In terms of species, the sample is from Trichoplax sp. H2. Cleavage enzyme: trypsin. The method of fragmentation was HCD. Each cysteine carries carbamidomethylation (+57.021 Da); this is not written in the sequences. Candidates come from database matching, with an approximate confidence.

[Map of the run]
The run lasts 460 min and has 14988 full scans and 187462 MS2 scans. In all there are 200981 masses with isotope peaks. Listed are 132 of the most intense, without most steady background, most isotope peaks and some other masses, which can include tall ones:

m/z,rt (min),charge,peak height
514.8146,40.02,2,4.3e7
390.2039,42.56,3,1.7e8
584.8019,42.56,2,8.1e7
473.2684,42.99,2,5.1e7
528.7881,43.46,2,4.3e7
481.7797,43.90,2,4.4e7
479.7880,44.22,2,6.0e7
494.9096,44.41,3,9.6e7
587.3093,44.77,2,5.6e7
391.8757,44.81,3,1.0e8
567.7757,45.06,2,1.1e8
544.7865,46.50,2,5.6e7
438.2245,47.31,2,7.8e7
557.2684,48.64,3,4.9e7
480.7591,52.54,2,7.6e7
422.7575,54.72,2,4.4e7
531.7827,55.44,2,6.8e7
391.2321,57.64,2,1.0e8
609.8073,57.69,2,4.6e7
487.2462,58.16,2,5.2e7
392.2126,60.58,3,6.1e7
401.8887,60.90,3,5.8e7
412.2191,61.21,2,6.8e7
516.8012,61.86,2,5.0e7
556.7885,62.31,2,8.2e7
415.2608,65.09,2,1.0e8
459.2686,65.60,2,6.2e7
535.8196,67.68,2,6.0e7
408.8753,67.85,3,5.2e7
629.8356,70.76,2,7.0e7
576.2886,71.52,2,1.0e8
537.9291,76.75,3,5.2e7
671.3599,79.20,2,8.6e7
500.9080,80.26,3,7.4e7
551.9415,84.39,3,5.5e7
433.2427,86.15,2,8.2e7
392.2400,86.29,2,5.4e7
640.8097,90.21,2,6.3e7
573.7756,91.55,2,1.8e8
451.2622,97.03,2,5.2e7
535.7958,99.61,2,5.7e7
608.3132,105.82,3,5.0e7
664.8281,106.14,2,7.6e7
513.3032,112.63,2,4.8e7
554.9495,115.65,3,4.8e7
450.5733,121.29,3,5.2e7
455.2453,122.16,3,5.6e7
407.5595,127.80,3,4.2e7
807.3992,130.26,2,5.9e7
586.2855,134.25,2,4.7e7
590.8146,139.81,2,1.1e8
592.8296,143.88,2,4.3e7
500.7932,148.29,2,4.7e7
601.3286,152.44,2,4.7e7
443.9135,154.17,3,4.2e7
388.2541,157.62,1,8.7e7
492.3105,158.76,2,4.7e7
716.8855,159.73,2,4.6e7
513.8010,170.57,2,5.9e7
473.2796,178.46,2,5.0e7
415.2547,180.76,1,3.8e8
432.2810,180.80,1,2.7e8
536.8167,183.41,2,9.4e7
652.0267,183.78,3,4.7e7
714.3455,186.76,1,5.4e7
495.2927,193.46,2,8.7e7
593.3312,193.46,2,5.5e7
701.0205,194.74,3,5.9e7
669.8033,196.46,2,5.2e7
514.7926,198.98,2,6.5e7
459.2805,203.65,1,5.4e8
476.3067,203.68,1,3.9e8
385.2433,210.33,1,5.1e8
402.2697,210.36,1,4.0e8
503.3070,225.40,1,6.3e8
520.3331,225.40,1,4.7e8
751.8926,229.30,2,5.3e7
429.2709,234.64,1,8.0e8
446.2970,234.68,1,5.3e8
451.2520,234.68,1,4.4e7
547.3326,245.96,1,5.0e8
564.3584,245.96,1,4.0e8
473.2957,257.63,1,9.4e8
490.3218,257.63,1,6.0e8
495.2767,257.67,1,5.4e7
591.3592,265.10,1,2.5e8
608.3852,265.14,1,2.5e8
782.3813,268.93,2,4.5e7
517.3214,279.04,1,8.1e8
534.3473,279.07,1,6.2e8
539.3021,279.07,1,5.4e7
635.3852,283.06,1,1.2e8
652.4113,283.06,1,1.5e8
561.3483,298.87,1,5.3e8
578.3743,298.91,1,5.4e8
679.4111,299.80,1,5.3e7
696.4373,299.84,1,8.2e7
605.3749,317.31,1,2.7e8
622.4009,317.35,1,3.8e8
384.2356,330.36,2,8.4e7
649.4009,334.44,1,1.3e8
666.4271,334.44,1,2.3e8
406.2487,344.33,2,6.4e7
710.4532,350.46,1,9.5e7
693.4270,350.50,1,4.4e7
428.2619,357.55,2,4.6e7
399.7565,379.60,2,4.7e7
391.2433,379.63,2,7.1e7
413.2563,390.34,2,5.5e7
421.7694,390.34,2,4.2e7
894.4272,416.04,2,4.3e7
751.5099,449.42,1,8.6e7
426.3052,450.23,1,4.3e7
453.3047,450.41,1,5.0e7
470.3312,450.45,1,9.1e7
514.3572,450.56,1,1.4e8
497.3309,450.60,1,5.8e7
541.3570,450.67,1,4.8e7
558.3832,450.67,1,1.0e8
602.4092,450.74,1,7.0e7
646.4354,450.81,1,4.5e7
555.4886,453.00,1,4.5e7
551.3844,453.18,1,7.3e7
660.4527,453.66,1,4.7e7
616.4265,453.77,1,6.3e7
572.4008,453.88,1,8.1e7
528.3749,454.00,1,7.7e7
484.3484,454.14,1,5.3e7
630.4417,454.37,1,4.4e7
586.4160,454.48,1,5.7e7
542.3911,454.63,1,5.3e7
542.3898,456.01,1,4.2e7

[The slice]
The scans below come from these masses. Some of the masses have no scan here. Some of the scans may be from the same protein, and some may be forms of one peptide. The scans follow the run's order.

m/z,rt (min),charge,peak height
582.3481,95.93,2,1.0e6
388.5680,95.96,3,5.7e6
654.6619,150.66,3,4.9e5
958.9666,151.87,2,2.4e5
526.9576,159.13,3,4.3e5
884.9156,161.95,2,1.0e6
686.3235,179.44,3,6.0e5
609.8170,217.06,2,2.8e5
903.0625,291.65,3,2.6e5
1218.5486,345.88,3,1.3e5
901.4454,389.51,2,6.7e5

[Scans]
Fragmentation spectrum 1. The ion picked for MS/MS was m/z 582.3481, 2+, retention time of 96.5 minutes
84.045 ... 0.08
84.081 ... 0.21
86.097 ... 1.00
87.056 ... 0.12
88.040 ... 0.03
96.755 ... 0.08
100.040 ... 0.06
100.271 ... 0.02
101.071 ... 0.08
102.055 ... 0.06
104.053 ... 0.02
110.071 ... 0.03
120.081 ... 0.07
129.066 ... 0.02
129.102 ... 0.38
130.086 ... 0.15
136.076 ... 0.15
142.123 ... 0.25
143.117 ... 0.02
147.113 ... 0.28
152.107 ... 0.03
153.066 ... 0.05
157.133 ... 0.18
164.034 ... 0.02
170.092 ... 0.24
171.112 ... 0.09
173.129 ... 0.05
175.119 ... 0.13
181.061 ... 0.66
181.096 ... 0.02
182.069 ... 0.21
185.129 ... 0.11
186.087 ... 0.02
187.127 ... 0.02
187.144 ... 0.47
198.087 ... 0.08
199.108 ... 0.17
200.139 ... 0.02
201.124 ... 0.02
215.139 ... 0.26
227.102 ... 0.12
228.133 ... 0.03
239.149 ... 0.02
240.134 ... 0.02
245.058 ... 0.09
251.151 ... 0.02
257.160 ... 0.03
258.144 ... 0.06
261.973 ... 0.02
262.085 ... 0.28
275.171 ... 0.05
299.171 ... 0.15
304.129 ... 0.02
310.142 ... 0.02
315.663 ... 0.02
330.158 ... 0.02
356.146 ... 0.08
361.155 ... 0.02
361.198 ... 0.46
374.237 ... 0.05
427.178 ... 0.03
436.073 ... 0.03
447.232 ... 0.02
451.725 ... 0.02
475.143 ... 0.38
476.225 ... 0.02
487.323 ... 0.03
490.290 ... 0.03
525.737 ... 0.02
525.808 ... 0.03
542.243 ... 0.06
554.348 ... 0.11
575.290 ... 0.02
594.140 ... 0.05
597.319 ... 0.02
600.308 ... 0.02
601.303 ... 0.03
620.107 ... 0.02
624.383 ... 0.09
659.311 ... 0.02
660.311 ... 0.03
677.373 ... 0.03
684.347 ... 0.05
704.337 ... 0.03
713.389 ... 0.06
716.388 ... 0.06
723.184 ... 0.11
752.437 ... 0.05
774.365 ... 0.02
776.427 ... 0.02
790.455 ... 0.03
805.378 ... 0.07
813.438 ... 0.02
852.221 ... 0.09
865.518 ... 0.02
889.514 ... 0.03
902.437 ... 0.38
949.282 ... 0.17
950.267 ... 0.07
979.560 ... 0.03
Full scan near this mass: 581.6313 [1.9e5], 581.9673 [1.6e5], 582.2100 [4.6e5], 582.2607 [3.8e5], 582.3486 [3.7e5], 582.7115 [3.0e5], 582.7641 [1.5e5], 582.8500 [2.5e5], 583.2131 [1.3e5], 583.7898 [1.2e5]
Best candidate: LANLQHLVQK (0.99)
From: Transcription factor BTF3 (TRIADDRAFT_64133, B3S3N5, Trichoplax adhaerens)
Fragment matches: Q-NH3 immonium = 84.05, K-NH3 immonium = 84.08, L/I immonium = 86.10, N immonium = 87.06, Q immonium = 101.07, H immonium = 110.07, y1-H2O = 129.10, y1-NH3 = 130.09, y1 = 147.11, a2 = 157.13, b2 = 185.13, y2-H2O = 257.16, y2-NH3 = 258.14, y2 = 275.17, b3 = 299.17, y3 = 374.24, y4 = 487.32, y8++ = 490.29, y9++ = 525.81, y5 = 624.38, b6 = 677.37, y6 = 752.44, b7 = 790.46, y7 = 865.52, b8 = 889.51, y8 = 979.56

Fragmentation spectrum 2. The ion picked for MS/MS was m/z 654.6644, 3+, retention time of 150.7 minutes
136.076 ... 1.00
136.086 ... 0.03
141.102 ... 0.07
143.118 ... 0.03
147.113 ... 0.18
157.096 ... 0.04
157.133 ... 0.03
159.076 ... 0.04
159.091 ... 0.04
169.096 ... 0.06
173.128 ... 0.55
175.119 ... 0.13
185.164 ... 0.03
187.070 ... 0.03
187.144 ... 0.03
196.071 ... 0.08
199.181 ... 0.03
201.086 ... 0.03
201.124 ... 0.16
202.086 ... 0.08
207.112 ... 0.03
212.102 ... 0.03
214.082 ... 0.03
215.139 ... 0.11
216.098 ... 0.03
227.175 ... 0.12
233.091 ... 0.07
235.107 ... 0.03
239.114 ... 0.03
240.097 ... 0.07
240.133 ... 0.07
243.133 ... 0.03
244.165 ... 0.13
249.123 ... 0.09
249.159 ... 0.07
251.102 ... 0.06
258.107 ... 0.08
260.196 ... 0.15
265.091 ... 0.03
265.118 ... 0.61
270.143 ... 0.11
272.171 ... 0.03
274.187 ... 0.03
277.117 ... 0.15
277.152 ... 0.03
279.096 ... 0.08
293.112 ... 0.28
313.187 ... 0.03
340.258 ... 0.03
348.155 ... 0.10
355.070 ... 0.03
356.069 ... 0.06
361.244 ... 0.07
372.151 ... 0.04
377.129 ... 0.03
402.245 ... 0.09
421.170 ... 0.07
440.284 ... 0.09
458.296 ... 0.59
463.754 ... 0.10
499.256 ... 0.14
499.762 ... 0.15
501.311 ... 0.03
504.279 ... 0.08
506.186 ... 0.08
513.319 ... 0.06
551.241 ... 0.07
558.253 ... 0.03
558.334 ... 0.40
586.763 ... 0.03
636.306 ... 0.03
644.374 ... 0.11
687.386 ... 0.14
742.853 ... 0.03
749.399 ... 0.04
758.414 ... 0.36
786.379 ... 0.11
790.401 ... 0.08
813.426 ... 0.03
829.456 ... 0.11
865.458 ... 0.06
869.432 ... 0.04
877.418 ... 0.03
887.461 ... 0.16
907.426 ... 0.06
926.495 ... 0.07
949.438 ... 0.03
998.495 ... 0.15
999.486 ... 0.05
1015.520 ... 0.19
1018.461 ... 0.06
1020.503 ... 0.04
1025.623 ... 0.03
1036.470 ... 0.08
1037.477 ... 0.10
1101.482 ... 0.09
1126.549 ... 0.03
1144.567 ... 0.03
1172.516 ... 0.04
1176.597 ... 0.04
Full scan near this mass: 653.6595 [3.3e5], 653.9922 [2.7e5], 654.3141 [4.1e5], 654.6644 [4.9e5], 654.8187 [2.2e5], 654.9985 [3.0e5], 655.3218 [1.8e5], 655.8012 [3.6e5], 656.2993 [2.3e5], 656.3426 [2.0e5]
Best candidate: YDAVTHVYSPAAEGVQVR (0.99)
From: Group XV phospholipase A2 (TRIADDRAFT_59600, B3S5F8, Trichoplax adhaerens)
Fragment matches: Y immonium = 136.08, y1 = 175.12, int(AEG-H2O) = 240.10, int(PAA) = 240.13, a2 = 251.10, int(AEG) = 258.11, y2 = 274.19, b2 = 279.10, int(YSP) = 348.16, y3 = 402.25, y9++ = 463.75, y4 = 501.31, y5 = 558.33, y7 = 758.41, b7 = 786.38, y8 = 829.46, y9 = 926.50, b8 = 949.44, b9-H2O = 1018.46, b9 = 1036.47, b9 isotope = 1037.48, y11 = 1176.60
Likely co-fragmented peptide: YEQENWPTLK/2 at m/z 654.31, with y1 = 147.11, y2 = 260.20, b2 = 293.11, y3 = 361.24, b3 = 421.17, y4 = 458.30, y5 = 644.37, y7 = 887.46, y8 = 1015.52, y9 = 1144.57

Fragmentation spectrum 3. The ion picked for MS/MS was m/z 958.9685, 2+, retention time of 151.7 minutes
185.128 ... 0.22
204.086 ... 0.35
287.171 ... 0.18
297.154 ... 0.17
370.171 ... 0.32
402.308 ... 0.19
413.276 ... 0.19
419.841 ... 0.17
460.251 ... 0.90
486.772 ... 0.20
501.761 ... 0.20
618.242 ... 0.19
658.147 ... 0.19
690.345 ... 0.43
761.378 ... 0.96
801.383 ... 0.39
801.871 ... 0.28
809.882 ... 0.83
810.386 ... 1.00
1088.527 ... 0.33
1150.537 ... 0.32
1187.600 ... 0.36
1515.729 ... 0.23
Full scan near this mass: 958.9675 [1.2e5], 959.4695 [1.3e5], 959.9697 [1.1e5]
Best candidate: unknown

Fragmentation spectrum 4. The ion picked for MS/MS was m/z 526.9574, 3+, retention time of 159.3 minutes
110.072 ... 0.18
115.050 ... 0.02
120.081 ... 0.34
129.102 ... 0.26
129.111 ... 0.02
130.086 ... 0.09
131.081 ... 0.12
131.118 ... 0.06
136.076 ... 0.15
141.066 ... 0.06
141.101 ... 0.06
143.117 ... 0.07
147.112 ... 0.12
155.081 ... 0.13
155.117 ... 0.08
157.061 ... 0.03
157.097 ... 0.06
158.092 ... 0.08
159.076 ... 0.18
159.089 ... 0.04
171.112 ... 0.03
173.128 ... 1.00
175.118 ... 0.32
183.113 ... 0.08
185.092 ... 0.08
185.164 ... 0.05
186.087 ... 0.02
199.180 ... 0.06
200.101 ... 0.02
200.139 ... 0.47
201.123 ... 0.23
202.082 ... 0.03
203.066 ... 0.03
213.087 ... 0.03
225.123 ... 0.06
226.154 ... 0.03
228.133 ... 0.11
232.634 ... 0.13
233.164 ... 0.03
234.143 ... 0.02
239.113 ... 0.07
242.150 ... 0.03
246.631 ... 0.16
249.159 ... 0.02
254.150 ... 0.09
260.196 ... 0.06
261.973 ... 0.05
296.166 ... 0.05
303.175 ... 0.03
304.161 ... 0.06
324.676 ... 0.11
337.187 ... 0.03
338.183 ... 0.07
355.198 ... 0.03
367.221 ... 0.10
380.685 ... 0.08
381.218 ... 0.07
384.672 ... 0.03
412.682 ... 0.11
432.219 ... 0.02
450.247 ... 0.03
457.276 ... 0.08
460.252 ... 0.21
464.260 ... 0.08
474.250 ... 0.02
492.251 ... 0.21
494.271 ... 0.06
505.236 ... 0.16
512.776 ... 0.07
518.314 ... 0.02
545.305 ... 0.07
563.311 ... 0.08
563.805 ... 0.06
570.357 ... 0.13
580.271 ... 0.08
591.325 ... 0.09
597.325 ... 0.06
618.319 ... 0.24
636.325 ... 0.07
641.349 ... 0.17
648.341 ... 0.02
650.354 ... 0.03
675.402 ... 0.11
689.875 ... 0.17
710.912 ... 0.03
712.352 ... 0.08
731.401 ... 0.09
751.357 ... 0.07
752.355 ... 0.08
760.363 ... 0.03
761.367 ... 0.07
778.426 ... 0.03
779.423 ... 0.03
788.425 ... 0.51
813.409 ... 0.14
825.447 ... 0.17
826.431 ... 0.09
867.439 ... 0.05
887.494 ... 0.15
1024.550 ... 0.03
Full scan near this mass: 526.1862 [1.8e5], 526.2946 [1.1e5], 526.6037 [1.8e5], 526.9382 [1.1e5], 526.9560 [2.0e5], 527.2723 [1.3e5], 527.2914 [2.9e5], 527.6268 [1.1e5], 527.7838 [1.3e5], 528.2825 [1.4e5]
Best candidate: SLPGVTHVGILSNER (0.99)
From: Group XV phospholipase A2 (TRIADDRAFT_59600, B3S5F8, Trichoplax adhaerens)
Fragment matches: H immonium = 110.07, y1-NH3 = 158.09, a2 = 173.13, y1 = 175.12, b2-H2O = 183.11, b2 = 201.12, int(PGV) = 254.15, y2 = 304.16, b4-H2O = 337.19, int(VTH) = 338.18, b4 = 355.20, y13+++ = 460.25, y4 = 505.24, y9++ = 512.78, int(PGVTHV) = 591.33, y5 = 618.32, y12++ = 641.35, y13++ = 689.88, y6 = 731.40, y7 = 788.43, y8 = 887.49, y9 = 1024.55

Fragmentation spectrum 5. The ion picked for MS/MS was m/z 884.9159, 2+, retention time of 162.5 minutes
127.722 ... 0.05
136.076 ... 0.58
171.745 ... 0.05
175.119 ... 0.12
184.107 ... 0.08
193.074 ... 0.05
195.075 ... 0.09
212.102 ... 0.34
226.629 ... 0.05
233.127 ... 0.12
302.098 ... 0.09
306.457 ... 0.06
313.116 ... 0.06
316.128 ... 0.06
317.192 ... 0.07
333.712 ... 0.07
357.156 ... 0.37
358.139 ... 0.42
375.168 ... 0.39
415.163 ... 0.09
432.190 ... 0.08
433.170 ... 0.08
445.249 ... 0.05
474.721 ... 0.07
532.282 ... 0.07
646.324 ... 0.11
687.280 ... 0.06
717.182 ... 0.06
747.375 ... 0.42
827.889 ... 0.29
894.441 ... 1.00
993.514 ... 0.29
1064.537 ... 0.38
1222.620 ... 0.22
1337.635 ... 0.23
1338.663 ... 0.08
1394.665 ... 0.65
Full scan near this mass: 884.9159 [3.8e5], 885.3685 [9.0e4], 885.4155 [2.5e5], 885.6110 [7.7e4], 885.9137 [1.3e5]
Best candidate: not identified

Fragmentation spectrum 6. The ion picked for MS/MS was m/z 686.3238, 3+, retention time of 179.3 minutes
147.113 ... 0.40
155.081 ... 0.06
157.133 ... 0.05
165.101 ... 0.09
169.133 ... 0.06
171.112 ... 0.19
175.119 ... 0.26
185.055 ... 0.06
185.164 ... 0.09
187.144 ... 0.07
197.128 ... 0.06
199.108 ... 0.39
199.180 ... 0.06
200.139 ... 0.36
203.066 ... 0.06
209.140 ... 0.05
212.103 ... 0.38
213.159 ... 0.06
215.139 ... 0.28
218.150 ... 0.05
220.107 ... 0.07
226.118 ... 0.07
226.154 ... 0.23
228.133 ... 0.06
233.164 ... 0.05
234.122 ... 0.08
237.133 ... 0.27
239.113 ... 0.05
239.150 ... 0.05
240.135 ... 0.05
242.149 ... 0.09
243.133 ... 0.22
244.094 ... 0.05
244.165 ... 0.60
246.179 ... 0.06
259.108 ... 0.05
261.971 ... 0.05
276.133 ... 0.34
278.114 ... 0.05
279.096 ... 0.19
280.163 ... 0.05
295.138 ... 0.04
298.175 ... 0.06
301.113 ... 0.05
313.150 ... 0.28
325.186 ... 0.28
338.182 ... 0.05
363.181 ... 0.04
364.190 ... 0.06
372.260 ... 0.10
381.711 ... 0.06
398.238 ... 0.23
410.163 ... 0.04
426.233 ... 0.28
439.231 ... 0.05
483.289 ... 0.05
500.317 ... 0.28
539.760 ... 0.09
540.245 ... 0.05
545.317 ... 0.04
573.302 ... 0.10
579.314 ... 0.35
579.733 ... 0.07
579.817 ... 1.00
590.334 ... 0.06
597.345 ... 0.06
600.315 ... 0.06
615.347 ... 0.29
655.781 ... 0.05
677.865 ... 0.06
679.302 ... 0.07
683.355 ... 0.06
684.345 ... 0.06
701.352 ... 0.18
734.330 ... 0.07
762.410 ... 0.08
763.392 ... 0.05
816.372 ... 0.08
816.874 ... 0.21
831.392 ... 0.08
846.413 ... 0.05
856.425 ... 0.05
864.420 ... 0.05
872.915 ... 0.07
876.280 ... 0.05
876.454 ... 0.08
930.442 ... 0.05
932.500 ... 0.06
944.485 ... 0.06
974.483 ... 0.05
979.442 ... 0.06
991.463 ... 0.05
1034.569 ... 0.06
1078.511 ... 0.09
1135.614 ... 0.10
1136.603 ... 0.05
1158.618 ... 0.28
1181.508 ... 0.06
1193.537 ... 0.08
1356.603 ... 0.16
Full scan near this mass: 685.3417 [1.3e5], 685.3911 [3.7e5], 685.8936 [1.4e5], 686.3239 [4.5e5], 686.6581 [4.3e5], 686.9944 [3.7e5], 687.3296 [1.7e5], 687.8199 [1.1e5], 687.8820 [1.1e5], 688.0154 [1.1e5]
Best candidate: TPNIFQYDSDNFDQKPK (0.99)
From: Group XV phospholipase A2 (TRIADDRAFT_59600, B3S5F8, Trichoplax adhaerens)
Fragment matches: y1 = 147.11, a2 = 171.11, b2 = 199.11, y2-H2O = 226.15, y4-NH3++ = 242.15, y2 = 244.17, b3-H2O = 295.14, b3 = 313.15, int(PNI) = 325.19, y3 = 372.26, y6++ = 381.71, a4 = 398.24, b4 = 426.23, y4-NH3 = 483.29, y4 = 500.32, y9++ = 539.76, b5 = 573.30, int(PNIFQ) = 600.32, y5 = 615.35, b6-H2O = 683.36, b6 = 701.35, y12-NH3++ = 734.33, y6 = 762.41, y13++ = 816.37, b7-H2O = 846.41, b7 = 864.42, y14++ = 872.92, y7 = 876.45, b8 = 979.44, y9 = 1078.51, b10 = 1181.51, y10 = 1193.54, y11 = 1356.60

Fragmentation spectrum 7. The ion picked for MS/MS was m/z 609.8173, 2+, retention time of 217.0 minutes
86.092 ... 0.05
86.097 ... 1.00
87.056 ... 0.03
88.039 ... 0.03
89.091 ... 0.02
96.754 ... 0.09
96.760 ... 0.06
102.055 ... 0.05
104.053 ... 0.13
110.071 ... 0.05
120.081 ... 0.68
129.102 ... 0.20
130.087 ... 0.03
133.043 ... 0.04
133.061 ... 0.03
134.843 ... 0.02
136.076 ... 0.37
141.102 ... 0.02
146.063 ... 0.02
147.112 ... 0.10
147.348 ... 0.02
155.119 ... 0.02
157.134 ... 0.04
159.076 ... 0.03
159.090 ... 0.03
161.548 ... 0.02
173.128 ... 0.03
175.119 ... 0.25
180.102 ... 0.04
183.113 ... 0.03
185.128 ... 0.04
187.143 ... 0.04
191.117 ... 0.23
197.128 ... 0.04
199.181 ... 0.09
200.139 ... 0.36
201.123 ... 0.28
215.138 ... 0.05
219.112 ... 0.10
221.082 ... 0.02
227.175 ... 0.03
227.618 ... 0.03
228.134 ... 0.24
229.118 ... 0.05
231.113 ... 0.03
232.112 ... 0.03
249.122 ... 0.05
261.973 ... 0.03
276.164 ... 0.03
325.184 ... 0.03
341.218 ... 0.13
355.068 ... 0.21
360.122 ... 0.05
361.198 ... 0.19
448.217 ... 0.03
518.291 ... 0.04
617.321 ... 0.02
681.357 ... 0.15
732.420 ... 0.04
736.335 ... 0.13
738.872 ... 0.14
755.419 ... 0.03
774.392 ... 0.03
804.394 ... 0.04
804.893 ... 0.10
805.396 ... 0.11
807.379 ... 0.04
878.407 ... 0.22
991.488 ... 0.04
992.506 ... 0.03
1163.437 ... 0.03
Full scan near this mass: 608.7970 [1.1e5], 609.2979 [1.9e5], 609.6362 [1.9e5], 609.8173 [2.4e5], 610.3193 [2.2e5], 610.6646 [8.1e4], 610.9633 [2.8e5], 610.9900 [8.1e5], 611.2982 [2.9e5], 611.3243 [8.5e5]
Best candidate: NLIAAPYDWR (0.99)
From: Group XV phospholipase A2 (TRIADDRAFT_59600, B3S5F8, Trichoplax adhaerens)
Fragment matches: L/I immonium = 86.10, a1 = 87.06, D immonium = 88.04, Y immonium = 136.08, int(IA-CO) = 157.13, W immonium = 159.09, y1 = 175.12, int(IA) = 185.13, int(LI-CO) = 199.18, a2 = 200.14, int(LI) = 227.18, b2 = 228.13, b3 = 341.22, y2 = 361.20, y5 = 736.34, y6 = 807.38, y7 = 878.41, y8 = 991.49

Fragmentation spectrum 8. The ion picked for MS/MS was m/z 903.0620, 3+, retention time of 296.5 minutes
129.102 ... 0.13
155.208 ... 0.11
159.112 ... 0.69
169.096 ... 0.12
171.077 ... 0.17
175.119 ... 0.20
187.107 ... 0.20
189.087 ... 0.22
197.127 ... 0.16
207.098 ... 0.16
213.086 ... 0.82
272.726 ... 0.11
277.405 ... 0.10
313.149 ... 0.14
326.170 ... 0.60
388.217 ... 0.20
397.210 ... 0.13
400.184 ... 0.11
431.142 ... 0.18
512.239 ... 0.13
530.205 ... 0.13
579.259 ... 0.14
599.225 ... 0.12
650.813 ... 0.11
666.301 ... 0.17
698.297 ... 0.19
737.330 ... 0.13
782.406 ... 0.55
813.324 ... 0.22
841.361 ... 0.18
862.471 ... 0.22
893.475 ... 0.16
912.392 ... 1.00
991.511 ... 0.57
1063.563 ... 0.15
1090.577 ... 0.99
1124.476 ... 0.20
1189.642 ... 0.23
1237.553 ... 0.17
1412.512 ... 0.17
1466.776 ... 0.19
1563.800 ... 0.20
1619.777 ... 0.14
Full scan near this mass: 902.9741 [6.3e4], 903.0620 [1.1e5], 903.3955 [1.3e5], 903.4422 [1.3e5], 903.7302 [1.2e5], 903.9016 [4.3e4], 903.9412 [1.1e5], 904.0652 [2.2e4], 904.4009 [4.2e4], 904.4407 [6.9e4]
Best candidate: APVEADDDVPDLVENFDEASKDEST (0.90)
From: Transcription factor BTF3 (TRIADDRAFT_64133, B3S3N5, Trichoplax adhaerens)
Fragment matches: b2 = 169.10, y2-H2O = 189.09, y2 = 207.10, int(PVE) = 326.17, b4 = 397.21, int(EADD) = 431.14, y5 = 579.26, y6 = 666.30, b7 = 698.30, y7 = 737.33, b8 = 813.32, y15-NH3++ = 841.36, b9 = 912.39, b11 = 1124.48, b12 = 1237.55
Likely co-fragmented peptide: SVGDEEVVEFDVLSGPK/2 at m/z 903.44, with b2 = 187.11, y4 = 388.22, y9 = 991.51, y10 = 1090.58, y11 = 1189.64, y15 = 1619.78

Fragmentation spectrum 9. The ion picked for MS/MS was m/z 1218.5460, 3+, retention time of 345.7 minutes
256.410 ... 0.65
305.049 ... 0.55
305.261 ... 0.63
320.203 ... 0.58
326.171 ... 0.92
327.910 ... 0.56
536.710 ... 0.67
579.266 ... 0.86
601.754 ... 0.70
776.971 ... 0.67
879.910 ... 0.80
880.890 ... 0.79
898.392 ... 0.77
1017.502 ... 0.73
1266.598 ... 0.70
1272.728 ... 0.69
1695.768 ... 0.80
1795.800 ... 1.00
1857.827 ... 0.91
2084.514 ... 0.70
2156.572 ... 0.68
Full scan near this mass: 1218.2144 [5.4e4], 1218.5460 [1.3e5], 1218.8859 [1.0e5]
Best candidate: YVSAGENPKAPVEADDDVPDLVENFDEASKDEST with an M+1 precursor (0.60)
From: Transcription factor BTF3 (TRIADDRAFT_64133, B3S3N5, Trichoplax adhaerens), if the peptide is right
Fragment matches: int(PVE) = 326.17, y5 = 579.27, b17++ = 879.91, y16++ = 898.39, b10 = 1017.50, y32++ = 1695.77, y16 = 1795.80, b18 = 1857.83

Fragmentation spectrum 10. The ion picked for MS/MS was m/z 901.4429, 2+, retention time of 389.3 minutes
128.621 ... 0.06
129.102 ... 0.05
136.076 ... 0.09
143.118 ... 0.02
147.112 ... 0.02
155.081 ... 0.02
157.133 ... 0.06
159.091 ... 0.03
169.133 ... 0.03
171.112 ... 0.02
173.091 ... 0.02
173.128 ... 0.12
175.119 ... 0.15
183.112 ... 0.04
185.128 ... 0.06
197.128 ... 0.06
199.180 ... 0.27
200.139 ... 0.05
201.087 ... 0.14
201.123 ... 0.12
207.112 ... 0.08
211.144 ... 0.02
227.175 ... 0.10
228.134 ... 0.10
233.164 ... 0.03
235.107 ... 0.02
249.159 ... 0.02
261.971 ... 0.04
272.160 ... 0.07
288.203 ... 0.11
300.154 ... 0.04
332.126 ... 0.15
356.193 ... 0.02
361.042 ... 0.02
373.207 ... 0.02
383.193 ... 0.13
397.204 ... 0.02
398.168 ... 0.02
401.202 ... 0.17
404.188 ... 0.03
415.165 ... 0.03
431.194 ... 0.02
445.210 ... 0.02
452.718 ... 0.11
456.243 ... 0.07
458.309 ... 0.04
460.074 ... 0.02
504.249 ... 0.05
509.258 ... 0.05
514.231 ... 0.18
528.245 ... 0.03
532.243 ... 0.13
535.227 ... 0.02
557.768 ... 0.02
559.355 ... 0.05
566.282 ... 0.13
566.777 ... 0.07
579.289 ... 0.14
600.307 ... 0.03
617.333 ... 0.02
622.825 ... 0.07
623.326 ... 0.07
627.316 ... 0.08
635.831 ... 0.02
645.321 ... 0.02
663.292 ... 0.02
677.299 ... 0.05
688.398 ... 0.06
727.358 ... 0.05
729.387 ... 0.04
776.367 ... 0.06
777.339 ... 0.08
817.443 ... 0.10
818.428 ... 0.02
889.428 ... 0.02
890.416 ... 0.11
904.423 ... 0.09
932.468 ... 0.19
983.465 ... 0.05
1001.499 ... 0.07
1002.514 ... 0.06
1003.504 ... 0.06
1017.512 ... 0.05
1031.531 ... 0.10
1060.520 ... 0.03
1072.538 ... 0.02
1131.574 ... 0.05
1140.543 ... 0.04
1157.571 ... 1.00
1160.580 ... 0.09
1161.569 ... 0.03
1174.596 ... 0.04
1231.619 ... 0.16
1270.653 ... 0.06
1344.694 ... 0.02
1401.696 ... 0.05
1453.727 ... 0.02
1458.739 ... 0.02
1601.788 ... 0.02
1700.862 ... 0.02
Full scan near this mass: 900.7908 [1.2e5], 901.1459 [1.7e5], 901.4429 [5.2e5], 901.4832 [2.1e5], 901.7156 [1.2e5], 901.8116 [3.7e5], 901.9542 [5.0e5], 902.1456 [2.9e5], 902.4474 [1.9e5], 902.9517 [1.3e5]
Best candidate: TVAEMIPGILNQMGGDR (0.90)
From: Transcription factor BTF3 (TRIADDRAFT_64133, B3S3N5, Trichoplax adhaerens)
Fragment matches: int(VA-CO) = 143.12, int(PG) = 155.08, int(VA) = 171.11, int(AE-CO) = 173.09, a2 = 173.13, y1 = 175.12, b2-H2O = 183.11, int(IL-CO) = 199.18, int(LN-CO) = 200.14, int(AE) = 201.09, b2 = 201.12, int(IP) = 211.14, int(IL) = 227.18, int(LN) = 228.13, b3 = 272.16, int(VAE) = 300.15, int(AEM) = 332.13, int(LNQ) = 356.19, a4 = 373.21, b4-H2O = 383.19, b4 = 401.20, y4 = 404.19, int(VAEM) = 431.19, int(AEMI) = 445.21, a5 = 504.25, b5-H2O = 514.23, b5 = 532.24, y5 = 535.23, y11++ = 579.29, a6 = 617.33, b6-H2O = 627.32, y12++ = 635.83, b6 = 645.32, y6 = 663.29, y8 = 890.42, y9 = 1003.50, y10 = 1060.52, y11-NH3 = 1140.54, y11 = 1157.57, y12 = 1270.65, y13 = 1401.70, y15 = 1601.79

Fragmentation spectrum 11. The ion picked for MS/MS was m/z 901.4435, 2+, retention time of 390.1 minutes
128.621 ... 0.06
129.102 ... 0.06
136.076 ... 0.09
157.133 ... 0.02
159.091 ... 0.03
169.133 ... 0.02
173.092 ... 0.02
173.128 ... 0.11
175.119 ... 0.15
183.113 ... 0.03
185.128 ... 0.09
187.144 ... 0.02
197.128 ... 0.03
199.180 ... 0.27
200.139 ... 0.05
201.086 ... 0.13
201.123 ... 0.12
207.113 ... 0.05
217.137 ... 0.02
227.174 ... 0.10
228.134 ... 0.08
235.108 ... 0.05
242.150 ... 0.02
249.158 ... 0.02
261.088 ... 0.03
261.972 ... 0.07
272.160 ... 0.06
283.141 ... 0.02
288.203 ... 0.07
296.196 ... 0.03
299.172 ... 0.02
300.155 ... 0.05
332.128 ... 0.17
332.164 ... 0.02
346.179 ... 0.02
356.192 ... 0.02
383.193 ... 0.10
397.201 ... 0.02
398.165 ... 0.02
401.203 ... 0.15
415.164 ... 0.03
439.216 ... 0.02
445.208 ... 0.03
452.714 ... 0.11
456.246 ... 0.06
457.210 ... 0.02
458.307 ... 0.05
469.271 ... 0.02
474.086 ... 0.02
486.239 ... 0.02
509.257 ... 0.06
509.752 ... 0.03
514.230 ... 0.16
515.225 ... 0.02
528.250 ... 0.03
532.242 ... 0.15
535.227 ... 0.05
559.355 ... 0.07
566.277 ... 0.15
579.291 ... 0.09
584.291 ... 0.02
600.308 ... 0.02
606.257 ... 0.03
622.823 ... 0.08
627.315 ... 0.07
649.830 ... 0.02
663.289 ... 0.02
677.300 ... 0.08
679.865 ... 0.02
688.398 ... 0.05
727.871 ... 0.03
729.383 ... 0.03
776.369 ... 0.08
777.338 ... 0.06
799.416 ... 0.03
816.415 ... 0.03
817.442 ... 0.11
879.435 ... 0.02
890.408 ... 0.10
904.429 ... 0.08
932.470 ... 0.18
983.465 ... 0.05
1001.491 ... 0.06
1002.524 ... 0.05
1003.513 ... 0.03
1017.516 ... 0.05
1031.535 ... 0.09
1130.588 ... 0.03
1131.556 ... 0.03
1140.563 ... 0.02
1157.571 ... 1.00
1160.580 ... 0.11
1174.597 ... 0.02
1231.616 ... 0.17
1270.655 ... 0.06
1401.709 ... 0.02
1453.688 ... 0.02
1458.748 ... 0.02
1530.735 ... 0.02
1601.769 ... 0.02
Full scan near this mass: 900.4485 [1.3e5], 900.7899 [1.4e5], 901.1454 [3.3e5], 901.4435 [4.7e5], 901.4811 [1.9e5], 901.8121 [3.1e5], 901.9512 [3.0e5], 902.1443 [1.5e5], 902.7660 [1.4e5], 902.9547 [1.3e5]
Same precursor as scan 10. Recurring here: scan 10's y6, y8, y9, y11, y11++, y12, y13 and y15.
Best candidate: TVAEMIPGILNQMGGDR (0.90)
From: Transcription factor BTF3 (TRIADDRAFT_64133, B3S3N5, Trichoplax adhaerens)
Fragment matches: a2 = 173.13, y1 = 175.12, b2-H2O = 183.11, b2 = 201.12, b3 = 272.16, int(VAE) = 300.16, int(AEM) = 332.13, int(LNQ) = 356.19, b4-H2O = 383.19, b4 = 401.20, int(AEMI) = 445.21, b5-H2O = 514.23, b5 = 532.24, y5 = 535.23, y11++ = 579.29, b6-H2O = 627.32, y6 = 663.29, y7 = 777.34, b8 = 799.42, y8 = 890.41, y9 = 1003.51, y11-NH3 = 1140.56, y11 = 1157.57, y12 = 1270.66, y13 = 1401.71, y14 = 1530.74, y15 = 1601.77

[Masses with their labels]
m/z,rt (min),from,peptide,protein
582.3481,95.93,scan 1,LANLQHLVQK,Transcription factor BTF3 (B3S3N5)
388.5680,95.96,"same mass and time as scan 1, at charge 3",LANLQHLVQK,Transcription factor BTF3 (B3S3N5)
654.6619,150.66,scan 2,YDAVTHVYSPAAEGVQVR,Group XV phospholipase A2 (B3S5F8)
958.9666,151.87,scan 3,no label,-
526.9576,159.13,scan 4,SLPGVTHVGILSNER,Group XV phospholipase A2 (B3S5F8)
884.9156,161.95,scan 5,no label,-
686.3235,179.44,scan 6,TPNIFQYDSDNFDQKPK,Group XV phospholipase A2 (B3S5F8)
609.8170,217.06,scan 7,NLIAAPYDWR,Group XV phospholipase A2 (B3S5F8)
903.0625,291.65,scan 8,APVEADDDVPDLVENFDEASKDEST,Transcription factor BTF3 (B3S3N5)
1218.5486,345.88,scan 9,YVSAGENPKAPVEADDDVPDLVENFDEASKDEST with an M+1 precursor (uncertain),"Transcription factor BTF3 (B3S3N5), if the peptide is right"
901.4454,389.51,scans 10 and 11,TVAEMIPGILNQMGGDR,Transcription factor BTF3 (B3S3N5)

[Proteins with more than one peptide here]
- Scans 1, 8, 10 and 11: 3 peptides of Transcription factor BTF3 (TRIADDRAFT_64133, B3S3N5, Trichoplax adhaerens). These scans cover residues 96-122 and 132-156 of its 156 residues. Scan 9 may belong here too.
- Scans 2, 4, 6 and 7: 4 peptides of Group XV phospholipase A2 (TRIADDRAFT_59600, B3S5F8, Trichoplax adhaerens). These scans cover residues 137-154, 195-204, 382-398 and 431-445 of its 462 residues.